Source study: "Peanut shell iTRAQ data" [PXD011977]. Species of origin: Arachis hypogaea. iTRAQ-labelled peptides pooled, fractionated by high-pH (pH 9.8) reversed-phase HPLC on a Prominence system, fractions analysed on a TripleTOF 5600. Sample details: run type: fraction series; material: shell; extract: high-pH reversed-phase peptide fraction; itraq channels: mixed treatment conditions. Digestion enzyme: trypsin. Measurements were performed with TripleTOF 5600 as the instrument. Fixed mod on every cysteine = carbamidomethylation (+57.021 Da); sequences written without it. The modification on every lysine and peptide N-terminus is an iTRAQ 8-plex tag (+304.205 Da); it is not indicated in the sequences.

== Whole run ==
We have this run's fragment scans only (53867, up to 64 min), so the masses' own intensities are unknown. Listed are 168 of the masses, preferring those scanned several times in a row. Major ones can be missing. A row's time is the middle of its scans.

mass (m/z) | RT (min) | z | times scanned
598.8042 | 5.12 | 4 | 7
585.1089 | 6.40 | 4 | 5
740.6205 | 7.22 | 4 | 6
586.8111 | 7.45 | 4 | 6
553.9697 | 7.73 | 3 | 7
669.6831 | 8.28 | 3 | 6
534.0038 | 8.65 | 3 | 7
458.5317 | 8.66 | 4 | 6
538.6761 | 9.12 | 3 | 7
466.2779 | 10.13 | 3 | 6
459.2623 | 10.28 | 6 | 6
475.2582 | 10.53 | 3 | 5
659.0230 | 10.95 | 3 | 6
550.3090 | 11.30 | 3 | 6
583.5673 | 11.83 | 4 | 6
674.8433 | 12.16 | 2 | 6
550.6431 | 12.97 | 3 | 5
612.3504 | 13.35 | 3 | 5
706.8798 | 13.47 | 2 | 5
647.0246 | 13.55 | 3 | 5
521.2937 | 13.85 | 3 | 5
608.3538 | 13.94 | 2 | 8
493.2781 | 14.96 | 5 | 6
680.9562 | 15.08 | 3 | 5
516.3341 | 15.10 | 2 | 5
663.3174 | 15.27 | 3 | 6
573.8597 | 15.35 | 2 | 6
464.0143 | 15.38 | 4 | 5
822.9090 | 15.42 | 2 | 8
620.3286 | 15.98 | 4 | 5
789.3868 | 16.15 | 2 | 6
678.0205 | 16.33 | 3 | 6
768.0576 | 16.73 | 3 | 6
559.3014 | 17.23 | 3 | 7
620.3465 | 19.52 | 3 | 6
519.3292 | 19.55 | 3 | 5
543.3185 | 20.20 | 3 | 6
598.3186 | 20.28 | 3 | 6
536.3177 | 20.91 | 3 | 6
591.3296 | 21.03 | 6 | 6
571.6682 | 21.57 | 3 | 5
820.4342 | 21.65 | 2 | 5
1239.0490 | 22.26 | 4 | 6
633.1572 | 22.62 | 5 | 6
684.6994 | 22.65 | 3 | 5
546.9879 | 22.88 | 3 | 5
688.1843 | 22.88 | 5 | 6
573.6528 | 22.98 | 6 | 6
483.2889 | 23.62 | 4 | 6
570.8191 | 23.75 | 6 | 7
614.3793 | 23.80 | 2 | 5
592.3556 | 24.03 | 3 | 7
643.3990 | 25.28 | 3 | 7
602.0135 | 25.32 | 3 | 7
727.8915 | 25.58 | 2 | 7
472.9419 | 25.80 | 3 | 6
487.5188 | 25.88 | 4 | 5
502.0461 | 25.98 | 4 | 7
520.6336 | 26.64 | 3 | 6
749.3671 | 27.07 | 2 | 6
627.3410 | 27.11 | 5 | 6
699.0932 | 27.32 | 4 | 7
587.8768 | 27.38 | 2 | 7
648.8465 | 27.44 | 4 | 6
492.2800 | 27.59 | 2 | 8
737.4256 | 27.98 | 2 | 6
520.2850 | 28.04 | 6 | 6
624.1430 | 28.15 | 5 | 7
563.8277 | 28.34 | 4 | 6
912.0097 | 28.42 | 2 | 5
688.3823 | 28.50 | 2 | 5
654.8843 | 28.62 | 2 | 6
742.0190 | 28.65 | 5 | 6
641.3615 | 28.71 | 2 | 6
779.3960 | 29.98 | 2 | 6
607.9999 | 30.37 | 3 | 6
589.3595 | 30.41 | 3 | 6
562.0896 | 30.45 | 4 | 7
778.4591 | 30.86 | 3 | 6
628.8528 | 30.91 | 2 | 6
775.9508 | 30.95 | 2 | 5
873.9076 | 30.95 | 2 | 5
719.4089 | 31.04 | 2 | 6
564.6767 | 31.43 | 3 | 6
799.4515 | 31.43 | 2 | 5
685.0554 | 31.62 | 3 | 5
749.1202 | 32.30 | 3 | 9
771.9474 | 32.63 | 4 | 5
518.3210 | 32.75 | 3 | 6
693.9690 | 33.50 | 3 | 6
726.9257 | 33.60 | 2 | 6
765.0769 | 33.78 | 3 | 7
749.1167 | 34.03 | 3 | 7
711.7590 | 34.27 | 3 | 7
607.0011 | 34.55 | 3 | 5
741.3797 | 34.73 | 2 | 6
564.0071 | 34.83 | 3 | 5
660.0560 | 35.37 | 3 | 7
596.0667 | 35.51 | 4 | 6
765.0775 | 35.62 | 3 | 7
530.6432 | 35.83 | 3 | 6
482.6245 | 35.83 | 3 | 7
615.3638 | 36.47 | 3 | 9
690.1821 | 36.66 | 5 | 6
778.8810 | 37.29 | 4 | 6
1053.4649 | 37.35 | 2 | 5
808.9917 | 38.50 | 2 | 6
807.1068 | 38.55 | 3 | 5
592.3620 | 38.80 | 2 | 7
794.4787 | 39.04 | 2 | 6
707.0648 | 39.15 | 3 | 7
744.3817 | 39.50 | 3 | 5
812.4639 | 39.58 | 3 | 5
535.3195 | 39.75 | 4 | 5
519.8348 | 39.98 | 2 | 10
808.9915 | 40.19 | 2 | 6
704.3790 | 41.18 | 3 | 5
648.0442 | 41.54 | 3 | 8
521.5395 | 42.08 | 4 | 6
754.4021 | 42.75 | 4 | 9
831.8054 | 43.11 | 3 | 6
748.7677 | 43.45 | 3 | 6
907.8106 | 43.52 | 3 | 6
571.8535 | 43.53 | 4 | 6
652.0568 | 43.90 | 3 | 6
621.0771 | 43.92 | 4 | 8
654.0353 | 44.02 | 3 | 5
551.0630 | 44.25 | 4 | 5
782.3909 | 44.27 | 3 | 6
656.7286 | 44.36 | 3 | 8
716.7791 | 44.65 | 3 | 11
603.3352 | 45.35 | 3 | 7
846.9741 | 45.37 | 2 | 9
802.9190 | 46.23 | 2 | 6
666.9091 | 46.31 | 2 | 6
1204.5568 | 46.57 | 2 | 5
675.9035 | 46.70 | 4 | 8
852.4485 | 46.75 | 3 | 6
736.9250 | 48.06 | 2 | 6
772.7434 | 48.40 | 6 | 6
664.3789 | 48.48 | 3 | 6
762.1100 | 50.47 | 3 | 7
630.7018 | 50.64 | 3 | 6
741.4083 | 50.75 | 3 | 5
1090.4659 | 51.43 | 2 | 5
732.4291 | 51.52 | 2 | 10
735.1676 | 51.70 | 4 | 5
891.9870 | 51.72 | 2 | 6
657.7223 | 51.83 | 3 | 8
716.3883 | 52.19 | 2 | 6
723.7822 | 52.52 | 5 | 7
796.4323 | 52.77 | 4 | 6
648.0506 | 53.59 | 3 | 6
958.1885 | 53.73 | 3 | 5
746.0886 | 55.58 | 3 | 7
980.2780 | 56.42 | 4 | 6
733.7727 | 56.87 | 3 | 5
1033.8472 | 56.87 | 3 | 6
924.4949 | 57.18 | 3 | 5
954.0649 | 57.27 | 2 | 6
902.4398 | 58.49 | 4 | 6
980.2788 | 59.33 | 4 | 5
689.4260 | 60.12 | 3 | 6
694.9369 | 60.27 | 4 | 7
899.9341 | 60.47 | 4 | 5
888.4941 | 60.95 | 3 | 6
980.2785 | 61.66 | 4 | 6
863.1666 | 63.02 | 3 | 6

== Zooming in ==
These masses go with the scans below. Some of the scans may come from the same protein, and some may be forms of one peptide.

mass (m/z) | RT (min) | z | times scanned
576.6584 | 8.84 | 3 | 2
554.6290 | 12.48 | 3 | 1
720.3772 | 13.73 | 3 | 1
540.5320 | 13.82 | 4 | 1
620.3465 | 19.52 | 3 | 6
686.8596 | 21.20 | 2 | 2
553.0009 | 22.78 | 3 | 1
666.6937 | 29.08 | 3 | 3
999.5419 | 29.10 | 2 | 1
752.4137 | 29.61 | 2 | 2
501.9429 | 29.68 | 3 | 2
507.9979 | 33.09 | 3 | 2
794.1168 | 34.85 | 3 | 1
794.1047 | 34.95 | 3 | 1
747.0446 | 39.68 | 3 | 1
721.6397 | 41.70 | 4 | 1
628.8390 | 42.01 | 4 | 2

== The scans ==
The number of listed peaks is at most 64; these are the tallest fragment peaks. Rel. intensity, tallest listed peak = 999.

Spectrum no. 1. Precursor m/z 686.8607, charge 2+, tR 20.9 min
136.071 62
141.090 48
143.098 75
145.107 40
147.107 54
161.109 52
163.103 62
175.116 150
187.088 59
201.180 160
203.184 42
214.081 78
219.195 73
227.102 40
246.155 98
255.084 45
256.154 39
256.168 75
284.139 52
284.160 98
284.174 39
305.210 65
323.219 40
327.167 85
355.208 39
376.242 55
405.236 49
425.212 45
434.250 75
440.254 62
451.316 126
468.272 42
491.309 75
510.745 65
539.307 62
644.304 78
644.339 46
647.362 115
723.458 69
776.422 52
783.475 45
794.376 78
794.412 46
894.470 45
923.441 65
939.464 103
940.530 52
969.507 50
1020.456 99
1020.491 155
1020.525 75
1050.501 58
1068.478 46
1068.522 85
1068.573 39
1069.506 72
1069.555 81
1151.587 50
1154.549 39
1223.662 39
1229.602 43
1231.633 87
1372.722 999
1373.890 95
Interpreted peaks: y1 = 175.116, y5 = 647.362, y7 = 939.464, b1 = 434.250
Proposed sequence: EYELEVMR
Posterior probability: 0.90

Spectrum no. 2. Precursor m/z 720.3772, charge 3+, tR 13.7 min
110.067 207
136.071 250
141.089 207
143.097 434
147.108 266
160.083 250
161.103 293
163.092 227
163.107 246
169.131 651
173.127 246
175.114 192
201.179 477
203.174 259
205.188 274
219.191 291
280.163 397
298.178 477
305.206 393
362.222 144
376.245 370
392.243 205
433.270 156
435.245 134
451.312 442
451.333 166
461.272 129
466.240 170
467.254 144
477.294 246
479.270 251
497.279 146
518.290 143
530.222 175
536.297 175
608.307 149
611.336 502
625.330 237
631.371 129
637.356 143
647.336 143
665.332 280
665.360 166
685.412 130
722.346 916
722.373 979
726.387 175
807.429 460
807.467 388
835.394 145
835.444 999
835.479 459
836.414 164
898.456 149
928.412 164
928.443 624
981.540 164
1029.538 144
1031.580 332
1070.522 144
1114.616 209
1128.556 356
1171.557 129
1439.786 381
Interpreted peaks: y1 = 451.312, y3 = 726.387, y5 = 928.443, y7 = 1128.556, b1 = 392.243, b2 = 479.270, b3 = 536.297, b4 = 665.332, b5 = 722.373, b6 = 835.444, b8 = 1031.580, b2-H2O = 461.272, b3-H2O = 518.290, b4-H2O = 647.336, b9-H2O = 1114.616, int(PVT-H2O) = 280.163, int(PVT) = 298.178
Proposed sequence: SSGEGLPVTVSDDCK
Posterior probability: 0.99

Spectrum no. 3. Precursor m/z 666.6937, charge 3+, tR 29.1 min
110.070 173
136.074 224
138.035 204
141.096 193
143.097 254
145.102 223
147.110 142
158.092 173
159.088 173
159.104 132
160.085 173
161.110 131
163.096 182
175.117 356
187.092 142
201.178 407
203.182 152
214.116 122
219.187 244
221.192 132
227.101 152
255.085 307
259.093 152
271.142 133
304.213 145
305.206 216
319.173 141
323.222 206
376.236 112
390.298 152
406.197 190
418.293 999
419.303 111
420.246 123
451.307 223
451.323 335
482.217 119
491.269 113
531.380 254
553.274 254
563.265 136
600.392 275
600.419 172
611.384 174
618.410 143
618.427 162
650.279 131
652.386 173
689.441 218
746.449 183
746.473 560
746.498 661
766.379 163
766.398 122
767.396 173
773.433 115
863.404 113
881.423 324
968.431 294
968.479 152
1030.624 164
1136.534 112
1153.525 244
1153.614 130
Interpreted peaks: y1 = 175.117, y3 = 319.173, y4 = 406.197, y5 = 553.274, y7 = 766.379, y8 = 881.423, y9 = 968.431, y11 = 1153.525, b1 = 418.293, b2 = 531.380, b3 = 618.410, b4 = 689.441, b5 = 746.473, b8 = 1030.624, y1-NH3 = 158.092, y6-NH3 = 650.279, y8-H2O = 863.404, b3-H2O = 600.392, a1 = 390.298
Proposed sequence: IISAGVNASDVNFSSGR
Posterior probability: 0.99

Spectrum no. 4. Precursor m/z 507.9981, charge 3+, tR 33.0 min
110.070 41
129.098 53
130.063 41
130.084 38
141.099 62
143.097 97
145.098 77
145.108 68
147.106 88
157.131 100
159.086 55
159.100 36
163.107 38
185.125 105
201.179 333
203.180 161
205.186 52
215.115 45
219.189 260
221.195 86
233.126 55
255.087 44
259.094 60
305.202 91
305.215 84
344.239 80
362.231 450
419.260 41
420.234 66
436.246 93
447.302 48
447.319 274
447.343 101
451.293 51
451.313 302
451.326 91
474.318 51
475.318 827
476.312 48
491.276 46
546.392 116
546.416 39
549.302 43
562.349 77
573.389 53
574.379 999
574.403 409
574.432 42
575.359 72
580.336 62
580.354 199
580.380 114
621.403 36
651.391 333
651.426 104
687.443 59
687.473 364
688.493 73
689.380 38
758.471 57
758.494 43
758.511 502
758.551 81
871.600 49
Interpreted peaks: y1 = 451.313, y2 = 580.354, y3 = 651.391, b1 = 362.231, b2 = 475.318, b3 = 574.379, b4 = 687.473, b5 = 758.511, b6 = 871.600, y2-H2O = 562.349, a2 = 447.319, a3 = 546.392, int(LA-CO) = 157.131, int(LA) = 185.125
Proposed sequence: GLVLALAEK
Posterior probability: 0.99

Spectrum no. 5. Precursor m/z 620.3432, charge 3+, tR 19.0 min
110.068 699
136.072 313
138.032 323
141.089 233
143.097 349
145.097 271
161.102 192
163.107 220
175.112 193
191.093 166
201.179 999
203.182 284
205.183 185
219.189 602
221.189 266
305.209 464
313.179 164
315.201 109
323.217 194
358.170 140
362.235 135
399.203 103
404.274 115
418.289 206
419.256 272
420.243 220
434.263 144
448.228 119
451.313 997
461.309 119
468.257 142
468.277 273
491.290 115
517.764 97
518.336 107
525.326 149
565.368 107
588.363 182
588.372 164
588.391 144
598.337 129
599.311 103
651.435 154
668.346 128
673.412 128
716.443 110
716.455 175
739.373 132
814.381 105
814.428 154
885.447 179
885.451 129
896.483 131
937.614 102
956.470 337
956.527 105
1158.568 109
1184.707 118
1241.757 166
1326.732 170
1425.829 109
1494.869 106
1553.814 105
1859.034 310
Interpreted peaks: y1 = 451.313, y2 = 588.372, b1 = 468.277, b2 = 599.311, b5 = 885.447, b6 = 956.470, b8 = 1158.568, b3-H2O = 668.346, imm H = 110.068, imm Y = 136.072, intact tag = 305.209
Proposed sequence: YMSQAAMAIHK
Posterior probability: 0.99

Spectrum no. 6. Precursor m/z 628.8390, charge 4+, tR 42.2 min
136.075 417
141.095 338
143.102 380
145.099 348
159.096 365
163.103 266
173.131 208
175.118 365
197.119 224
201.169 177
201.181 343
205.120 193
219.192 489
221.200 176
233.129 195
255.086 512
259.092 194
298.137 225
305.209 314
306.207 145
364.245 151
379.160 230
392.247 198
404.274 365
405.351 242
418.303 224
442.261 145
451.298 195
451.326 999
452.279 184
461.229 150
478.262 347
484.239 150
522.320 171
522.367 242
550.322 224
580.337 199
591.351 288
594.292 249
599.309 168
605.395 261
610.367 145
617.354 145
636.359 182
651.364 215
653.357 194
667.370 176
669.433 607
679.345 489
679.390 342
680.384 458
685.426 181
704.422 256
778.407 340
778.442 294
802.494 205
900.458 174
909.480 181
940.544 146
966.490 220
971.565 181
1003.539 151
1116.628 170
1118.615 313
Interpreted peaks: y1 = 451.326, y2 = 522.367, y3 = 669.433, y7 = 1118.615, b1 = 392.247, b3 = 550.322, b4 = 679.345, b5 = 778.442, b6 = 909.480, b7 = 966.490, y9-NH3^2 = 651.364, a1 = 364.245, a3 = 522.320, imm Y = 136.075
Proposed sequence: STGEVMGIDSLYNTAFAK
Posterior probability: 0.90

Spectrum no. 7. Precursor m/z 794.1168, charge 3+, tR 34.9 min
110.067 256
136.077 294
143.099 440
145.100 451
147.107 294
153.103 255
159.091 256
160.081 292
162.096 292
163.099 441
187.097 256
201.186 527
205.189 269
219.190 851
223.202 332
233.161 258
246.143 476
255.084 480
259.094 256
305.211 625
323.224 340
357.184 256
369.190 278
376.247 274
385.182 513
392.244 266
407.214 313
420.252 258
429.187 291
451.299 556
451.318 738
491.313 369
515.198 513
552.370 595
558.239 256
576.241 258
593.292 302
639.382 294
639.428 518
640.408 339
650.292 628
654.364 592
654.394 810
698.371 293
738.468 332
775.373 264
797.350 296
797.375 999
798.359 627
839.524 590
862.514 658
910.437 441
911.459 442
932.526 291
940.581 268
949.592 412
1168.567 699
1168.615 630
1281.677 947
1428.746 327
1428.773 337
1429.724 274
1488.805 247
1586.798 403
Interpreted peaks: y1 = 451.318, y2 = 552.370, y4 = 738.468, y5 = 839.524, b1 = 392.244, b2 = 491.313, b3 = 654.364, b8 = 1168.567, b9 = 1281.677, b10 = 1428.746, imm Y = 136.077, intact tag = 305.211
Proposed sequence: SVYPTNSDLFLTVSTK
Posterior probability: 0.99

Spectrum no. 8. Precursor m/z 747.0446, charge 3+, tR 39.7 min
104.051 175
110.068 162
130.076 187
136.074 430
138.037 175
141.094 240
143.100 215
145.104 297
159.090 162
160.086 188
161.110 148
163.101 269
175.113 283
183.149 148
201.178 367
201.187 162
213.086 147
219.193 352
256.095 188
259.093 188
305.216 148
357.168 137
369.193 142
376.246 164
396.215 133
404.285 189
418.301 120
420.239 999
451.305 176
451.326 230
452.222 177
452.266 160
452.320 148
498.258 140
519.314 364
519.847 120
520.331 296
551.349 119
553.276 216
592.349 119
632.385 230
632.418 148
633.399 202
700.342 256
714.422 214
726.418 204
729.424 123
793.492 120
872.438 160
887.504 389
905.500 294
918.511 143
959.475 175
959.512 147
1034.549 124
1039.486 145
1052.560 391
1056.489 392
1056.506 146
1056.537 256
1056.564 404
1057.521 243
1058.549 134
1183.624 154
Interpreted peaks: y4 = 452.222, y5 = 553.276, y6 = 700.342, y8 = 872.438, y9 = 959.475, y10 = 1056.506, b1 = 420.239, b2 = 519.314, b3 = 632.385, b6 = 905.500, b7 = 1052.560, y10-NH3 = 1039.486, b7-H2O = 1034.549, imm M = 104.051, imm Y = 136.074, intact tag = 305.216
Proposed sequence: DVLDGTFMPSTAFTGGYR
Posterior probability: 0.99

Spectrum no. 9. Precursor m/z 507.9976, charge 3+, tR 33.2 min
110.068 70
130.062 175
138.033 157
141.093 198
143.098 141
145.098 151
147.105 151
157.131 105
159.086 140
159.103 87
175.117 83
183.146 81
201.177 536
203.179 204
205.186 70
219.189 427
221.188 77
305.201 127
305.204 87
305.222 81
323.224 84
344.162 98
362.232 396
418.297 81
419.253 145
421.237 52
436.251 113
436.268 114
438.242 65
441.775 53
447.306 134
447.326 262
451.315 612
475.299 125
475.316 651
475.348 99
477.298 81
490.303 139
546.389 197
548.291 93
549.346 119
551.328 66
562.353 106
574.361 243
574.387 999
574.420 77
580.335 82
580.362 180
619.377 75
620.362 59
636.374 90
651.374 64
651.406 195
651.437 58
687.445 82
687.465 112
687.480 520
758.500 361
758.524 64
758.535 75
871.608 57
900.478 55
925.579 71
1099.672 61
Same precursor as scan 4 and at about the same time. Shared peaks include scan 4's b2, b3, b4, b5, b6, y1, y2 and y3.
Interpreted peaks: y1 = 451.315, y2 = 580.362, y3 = 651.406, b1 = 362.232, b2 = 475.316, b3 = 574.387, b4 = 687.465, b5 = 758.500, b6 = 871.608, y2-H2O = 562.353, a2 = 447.326, a3 = 546.389
Proposed sequence: GLVLALAEK
Posterior probability: 0.99

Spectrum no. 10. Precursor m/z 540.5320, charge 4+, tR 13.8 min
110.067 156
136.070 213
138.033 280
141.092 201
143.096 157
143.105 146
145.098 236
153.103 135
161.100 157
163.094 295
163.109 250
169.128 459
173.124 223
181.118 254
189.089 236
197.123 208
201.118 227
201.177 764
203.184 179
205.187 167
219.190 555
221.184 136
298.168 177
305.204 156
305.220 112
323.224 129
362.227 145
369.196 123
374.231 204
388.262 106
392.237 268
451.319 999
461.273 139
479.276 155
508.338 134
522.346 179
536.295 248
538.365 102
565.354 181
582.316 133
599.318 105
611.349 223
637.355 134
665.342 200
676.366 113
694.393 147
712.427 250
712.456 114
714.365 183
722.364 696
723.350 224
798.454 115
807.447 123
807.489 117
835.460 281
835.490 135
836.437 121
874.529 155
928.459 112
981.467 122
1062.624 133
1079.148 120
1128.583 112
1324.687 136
The same neutral mass as scan 2, in a different charge state and at about the same time. Recurring here: scan 2's b2, b3, b4, b5 and y1.
Interpreted peaks: y1 = 451.319, y2 = 611.349, y9 = 1324.687, b2 = 479.276, b3 = 536.295, b4 = 665.342, b5 = 722.364, b2-H2O = 461.273
Proposed sequence: SSGEGLPVTVSDDCK
Posterior probability: 0.99

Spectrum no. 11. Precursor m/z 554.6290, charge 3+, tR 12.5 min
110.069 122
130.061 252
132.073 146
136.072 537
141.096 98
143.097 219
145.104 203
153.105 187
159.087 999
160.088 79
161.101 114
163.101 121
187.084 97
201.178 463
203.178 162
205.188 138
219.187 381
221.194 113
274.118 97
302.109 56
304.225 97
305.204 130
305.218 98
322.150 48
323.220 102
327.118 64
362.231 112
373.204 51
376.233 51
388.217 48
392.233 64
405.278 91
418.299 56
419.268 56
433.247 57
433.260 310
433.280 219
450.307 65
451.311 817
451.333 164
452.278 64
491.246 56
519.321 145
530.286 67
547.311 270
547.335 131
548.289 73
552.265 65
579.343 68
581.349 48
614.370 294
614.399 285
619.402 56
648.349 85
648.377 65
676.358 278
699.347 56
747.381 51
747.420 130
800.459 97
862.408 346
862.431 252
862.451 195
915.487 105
Interpreted peaks: y1 = 451.311, y2 = 614.370, y3 = 800.459, y4 = 915.487, b2 = 547.311, b3 = 676.358, b4 = 747.381, b5 = 862.431, b2-NH3 = 530.286, a1 = 405.278, a2 = 519.321, a3 = 648.349
Proposed sequence: QNEADWYK
Posterior probability: 0.99

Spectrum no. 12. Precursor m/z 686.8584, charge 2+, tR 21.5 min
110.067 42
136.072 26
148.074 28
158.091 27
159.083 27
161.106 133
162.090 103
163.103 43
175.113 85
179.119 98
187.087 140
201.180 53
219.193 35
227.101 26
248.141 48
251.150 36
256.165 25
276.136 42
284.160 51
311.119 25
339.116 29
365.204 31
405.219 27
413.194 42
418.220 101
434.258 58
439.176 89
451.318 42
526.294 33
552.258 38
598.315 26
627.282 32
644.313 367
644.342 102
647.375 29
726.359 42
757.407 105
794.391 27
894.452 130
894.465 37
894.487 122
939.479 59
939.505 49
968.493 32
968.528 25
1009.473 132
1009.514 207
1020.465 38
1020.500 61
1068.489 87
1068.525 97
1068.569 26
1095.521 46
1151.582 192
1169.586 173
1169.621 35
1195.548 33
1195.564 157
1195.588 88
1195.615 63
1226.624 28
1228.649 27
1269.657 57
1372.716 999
Interpreted peaks: b1 = 434.258, b3 = 726.359, b5 = 968.493, y1-NH3 = 158.091, precursor = 1372.716
Proposed sequence: EYELEVMR
Posterior probability: 0.85

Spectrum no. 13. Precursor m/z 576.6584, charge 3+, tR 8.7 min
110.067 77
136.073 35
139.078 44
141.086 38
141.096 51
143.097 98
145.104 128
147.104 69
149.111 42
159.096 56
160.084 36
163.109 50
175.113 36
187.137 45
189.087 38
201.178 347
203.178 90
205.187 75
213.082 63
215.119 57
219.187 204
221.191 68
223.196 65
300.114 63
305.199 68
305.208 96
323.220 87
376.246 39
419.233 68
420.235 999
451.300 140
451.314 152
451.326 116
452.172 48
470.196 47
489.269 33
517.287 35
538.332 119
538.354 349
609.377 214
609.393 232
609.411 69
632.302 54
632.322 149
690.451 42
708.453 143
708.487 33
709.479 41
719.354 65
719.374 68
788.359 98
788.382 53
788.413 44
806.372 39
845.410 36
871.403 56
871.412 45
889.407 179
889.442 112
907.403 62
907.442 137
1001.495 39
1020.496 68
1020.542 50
Interpreted peaks: y1 = 451.314, y2 = 538.354, y3 = 609.393, y3^2 = 305.199, y4 = 708.453, b1 = 420.235, b2 = 517.287, b3 = 632.322, b4 = 719.354, b5 = 806.372, b6 = 907.442, b7 = 1020.496, y4-H2O = 690.451, b5-H2O = 788.382, b6-H2O = 889.407, int(ST) = 189.087
Proposed sequence: DPN(+0.98)SSTIVASK
Posterior probability: 0.98

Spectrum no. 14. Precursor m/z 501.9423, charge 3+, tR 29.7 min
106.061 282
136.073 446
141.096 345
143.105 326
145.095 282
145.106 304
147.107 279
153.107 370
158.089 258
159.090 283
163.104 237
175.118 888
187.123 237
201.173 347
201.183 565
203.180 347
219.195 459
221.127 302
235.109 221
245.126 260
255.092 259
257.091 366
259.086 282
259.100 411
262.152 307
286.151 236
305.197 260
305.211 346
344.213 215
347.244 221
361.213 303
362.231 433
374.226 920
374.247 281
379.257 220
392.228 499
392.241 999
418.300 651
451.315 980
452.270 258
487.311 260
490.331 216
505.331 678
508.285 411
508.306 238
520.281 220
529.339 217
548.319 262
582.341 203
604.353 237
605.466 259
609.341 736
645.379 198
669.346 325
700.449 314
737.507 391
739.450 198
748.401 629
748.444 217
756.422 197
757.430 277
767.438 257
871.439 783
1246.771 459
Interpreted peaks: y1 = 175.118, y2 = 262.152, y3 = 361.213, y4 = 508.285, y5 = 609.341, y7 = 871.439, b1 = 392.241, b2 = 505.331, b4 = 748.401, y1-NH3 = 158.089, y2-NH3 = 245.126, b2-H2O = 487.311, intact tag = 305.211
Proposed sequence: SIQDFTFVSR
Posterior probability: 0.99

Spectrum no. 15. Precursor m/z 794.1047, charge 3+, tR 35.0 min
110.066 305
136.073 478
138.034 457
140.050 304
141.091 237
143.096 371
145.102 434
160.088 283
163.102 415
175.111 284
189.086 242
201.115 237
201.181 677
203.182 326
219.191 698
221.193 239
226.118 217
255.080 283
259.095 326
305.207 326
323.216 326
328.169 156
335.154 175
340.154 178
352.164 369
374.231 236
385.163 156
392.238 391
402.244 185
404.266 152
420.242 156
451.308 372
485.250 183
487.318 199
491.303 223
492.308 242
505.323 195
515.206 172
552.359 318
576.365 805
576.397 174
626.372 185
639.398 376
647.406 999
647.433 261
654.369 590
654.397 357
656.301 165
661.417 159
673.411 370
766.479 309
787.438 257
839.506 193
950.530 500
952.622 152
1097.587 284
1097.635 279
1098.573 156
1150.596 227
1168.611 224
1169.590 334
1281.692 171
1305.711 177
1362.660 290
Same precursor as scan 7 and at about the same time. Recurring here: that scan's b1, b2, b3, y1, y2 and y5.
Interpreted peaks: y1 = 451.308, y2 = 552.359, y3 = 639.398, y5 = 839.506, b1 = 392.238, b2 = 491.303, b3 = 654.369, a3 = 626.372, imm Y = 136.073, intact tag = 305.207
Proposed sequence: SVYPTNSDLFLTVSTK
Posterior probability: 0.90

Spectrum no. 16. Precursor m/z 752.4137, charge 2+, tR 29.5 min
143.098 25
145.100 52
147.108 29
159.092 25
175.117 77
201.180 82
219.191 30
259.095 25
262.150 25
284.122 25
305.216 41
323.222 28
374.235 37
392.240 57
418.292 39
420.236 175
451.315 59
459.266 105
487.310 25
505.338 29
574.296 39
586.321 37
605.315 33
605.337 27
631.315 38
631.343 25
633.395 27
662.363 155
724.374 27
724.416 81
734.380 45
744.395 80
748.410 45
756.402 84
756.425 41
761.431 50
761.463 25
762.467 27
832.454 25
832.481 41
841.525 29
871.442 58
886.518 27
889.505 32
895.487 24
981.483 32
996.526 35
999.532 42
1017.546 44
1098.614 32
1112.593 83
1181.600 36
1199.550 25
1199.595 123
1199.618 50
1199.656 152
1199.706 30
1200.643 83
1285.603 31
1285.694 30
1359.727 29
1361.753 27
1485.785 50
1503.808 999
The same neutral mass as scan 14, in a different charge state and at about the same time. The peaks in common include that scan's b1, b2, b4, y1, y2 and y7.
Interpreted peaks: y1 = 175.117, y2 = 262.150, y6 = 756.402, y7 = 871.442, y9 = 1112.593, b1 = 392.240, b2 = 505.338, b3 = 633.395, b4 = 748.410, b5 = 895.487, b6 = 996.526, y8-H2O = 981.483, b2-H2O = 487.310, precursor = 1503.808
Proposed sequence: SIQDFTFVSR
Posterior probability: 0.90

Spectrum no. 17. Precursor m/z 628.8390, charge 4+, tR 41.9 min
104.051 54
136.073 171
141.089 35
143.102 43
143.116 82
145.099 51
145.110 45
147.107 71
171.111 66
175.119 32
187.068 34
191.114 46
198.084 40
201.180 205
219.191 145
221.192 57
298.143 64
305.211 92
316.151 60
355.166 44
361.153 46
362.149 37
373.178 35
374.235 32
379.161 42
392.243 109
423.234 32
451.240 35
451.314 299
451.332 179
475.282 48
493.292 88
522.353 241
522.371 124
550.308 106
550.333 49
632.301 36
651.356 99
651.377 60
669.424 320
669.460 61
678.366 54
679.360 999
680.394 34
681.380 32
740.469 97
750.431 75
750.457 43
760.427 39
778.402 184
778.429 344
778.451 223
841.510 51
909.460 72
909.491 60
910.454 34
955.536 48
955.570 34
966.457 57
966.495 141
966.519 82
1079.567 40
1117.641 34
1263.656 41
The same precursor as scan 6 and at about the same time. The peaks in common include scan 6's b1, b4, b5, b6, b7 and y3.
Interpreted peaks: y1 = 451.314, y2 = 522.353, y3 = 669.424, y4 = 740.469, y5 = 841.510, y6 = 955.536, b1 = 392.243, b2 = 493.292, b3 = 550.308, b4 = 679.360, b5 = 778.429, b6 = 909.460, b7 = 966.495, b8 = 1079.567, y9-NH3^2 = 651.356, b2-H2O = 475.282, b5-H2O = 760.427, a5 = 750.431, int(GI-CO) = 143.116, int(GI) = 171.111, int(IDS) = 316.151, int(YNT) = 379.161, imm M = 104.051, imm Y = 136.073, intact tag = 305.211
Proposed sequence: STGEVMGIDSLYNTAFAK
Posterior probability: 0.99

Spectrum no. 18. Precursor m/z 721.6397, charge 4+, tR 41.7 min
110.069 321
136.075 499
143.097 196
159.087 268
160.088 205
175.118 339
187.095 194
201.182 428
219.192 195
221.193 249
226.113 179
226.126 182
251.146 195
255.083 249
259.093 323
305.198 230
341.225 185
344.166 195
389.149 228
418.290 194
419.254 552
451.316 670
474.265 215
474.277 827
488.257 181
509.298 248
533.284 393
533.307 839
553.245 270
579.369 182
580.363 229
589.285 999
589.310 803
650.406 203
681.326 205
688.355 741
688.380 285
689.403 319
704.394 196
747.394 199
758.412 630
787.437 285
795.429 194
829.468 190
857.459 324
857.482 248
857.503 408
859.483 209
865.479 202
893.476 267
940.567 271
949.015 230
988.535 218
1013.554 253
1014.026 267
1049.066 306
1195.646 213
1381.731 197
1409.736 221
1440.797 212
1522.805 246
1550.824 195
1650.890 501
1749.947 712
Interpreted peaks: y1 = 175.118, y4 = 474.265, y5 = 589.285, y6 = 688.355, y7 = 787.437, y18^2 = 1014.026, b1 = 419.254, b2 = 533.307, b4 = 758.412, b5 = 857.482, b10 = 1409.736, b11 = 1522.805, b12 = 1650.890, b13 = 1749.947, b14^2 = 949.015, b16^2 = 1049.066, a10 = 1381.731, imm H = 110.069
Proposed sequence: NNPQVLGMNHIQVFEAVVN(+0.98)ELGR
Posterior probability: 0.98

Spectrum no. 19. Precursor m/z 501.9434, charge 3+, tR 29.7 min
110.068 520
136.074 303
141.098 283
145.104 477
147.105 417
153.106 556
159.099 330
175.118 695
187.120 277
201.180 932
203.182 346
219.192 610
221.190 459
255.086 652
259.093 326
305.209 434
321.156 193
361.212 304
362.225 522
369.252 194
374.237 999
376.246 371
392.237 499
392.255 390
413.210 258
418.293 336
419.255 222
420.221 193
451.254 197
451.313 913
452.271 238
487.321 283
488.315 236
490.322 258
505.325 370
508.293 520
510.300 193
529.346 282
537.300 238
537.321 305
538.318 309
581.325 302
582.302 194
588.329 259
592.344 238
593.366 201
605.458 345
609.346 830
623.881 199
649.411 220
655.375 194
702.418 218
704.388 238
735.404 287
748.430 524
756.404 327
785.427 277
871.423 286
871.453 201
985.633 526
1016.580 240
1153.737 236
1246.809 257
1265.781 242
The same precursor as scan 14 and at about the same time. Shared peaks include scan 14's b1, b2, y1, y3, y4, y5 and y7.
Interpreted peaks: y1 = 175.118, y3 = 361.212, y4 = 508.293, y5 = 609.346, y6 = 756.404, y7 = 871.423, b1 = 392.237, b2 = 505.325, b2-H2O = 487.321, intact tag = 305.209
Proposed sequence: SIQDFTFVSR
Posterior probability: 0.99

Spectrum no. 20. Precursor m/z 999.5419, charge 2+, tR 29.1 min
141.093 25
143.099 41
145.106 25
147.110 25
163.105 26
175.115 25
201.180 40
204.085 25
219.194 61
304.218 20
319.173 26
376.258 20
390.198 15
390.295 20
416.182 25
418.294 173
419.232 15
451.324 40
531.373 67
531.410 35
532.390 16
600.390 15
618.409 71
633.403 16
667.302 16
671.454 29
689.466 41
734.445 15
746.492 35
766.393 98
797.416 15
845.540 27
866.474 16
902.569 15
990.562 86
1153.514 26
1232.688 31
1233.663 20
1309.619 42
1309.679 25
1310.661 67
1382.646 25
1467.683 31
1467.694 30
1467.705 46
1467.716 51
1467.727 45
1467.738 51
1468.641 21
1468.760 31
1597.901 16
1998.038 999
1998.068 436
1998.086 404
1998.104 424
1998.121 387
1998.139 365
Same neutral mass as scan 3, in a different charge state and at about the same time. Recurring here: that scan's b1, b2, b3, y3, y7 and y11.
Interpreted peaks: y3 = 319.173, y7 = 766.393, y11 = 1153.514, y13 = 1309.619, y15 = 1467.683, b1 = 418.294, b2 = 531.373, b3 = 618.409, b6 = 845.540, b10 = 1232.688, a1 = 390.295, precursor = 1998.068
Proposed sequence: IISAGVNASDVNFSSGR
Posterior probability: 0.90

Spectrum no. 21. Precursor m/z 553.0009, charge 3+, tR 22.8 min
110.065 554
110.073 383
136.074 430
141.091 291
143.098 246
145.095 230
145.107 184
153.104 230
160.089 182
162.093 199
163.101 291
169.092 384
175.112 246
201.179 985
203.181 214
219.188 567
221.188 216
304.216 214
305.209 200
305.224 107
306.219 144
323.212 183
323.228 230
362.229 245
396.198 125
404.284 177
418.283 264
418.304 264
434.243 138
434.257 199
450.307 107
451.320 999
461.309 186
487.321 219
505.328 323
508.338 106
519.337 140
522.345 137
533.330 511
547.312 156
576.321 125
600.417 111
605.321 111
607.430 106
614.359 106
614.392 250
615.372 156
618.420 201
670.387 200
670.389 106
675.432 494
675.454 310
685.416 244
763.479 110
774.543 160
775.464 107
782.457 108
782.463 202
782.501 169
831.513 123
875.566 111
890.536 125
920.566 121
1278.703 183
Interpreted peaks: y1 = 451.320, y2 = 614.392, y3 = 685.416, y4 = 782.463, b1 = 418.304, b2 = 505.328, b3 = 618.420, b4 = 675.432, b6 = 875.566, b2-H2O = 487.321, imm Y = 136.074
Proposed sequence: LSLGVTPAYK
Posterior probability: 0.90

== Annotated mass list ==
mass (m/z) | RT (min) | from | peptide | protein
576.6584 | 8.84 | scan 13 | DPN(+0.98)SSTIVASK | Glycoside hydrolase family 5 domain-containing protein (A0A445E6U9)
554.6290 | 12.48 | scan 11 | QNEADWYK | Glycoside hydrolase family 5 domain-containing protein (A0A445E6U9)
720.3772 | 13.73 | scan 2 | SSGEGLPVTVSDDCK | Glycoside hydrolase family 5 domain-containing protein (A0A445E6U9)
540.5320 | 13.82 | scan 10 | SSGEGLPVTVSDDCK | Glycoside hydrolase family 5 domain-containing protein (A0A445E6U9)
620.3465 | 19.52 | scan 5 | YMSQAAMAIHK | Glycoside hydrolase family 5 domain-containing protein (A0A445E6U9)
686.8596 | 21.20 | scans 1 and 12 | EYELEVMR | Carbamoyl phosphate synthase arginine-specific large chain, chloroplastic (A0A445E4R0)
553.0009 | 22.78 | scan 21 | LSLGVTPAYK | Carbamoyl phosphate synthase arginine-specific large chain, chloroplastic (A0A445E4R0)
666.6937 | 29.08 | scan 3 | IISAGVNASDVNFSSGR | Enoyl reductase (ER) domain-containing protein (A0A445B6U9)
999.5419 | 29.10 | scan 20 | IISAGVNASDVNFSSGR | Enoyl reductase (ER) domain-containing protein (A0A445B6U9)
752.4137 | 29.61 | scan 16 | SIQDFTFVSR | Uncharacterized protein (A0A445EXA4)
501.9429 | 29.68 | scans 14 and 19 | SIQDFTFVSR | Uncharacterized protein (A0A445EXA4)
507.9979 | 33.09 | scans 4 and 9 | GLVLALAEK | Enoyl reductase (ER) domain-containing protein (A0A445B6U9)
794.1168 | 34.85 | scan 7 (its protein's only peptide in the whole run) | SVYPTNSDLFLTVSTK | glycerophosphodiester phosphodiesterase (A0A445EWP0) (rests on one peptide)
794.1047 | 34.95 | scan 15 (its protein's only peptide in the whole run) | SVYPTNSDLFLTVSTK | glycerophosphodiester phosphodiesterase (A0A445EWP0) (rests on one peptide)
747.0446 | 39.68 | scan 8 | DVLDGTFMPSTAFTGGYR | Allene oxide synthase (A0A445E3T0)
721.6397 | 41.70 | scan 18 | NNPQVLGMNHIQVFEAVVN(+0.98)ELGR | Glycoside hydrolase family 5 domain-containing protein (A0A445E6U9)
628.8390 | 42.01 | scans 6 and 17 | STGEVMGIDSLYNTAFAK | Carbamoyl phosphate synthase arginine-specific large chain, chloroplastic (A0A445E4R0)

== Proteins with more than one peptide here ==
- Scans 1, 6, 12, 17 and 21: 3 peptides of Carbamoyl phosphate synthase arginine-specific large chain, chloroplastic (Ahy_A03g016899, A0A445E4R0). These scans cover residues 303-310, 605-614 and 1014-1031 of its 1234 residues.
- Scans 2, 5, 10, 11, 13 and 18: 5 peptides of Glycoside hydrolase family 5 domain-containing protein (Ahy_A02g005385, A0A445E6U9). These scans cover residues 121-143, 211-229, 460-474 and 506-516 of its 542 residues.
- Scans 3, 4, 9 and 20: 2 peptides of Enoyl reductase (ER) domain-containing protein (Ahy_A10g049260, A0A445B6U9). These scans cover residues 21-29 and 323-339 of its 633 residues.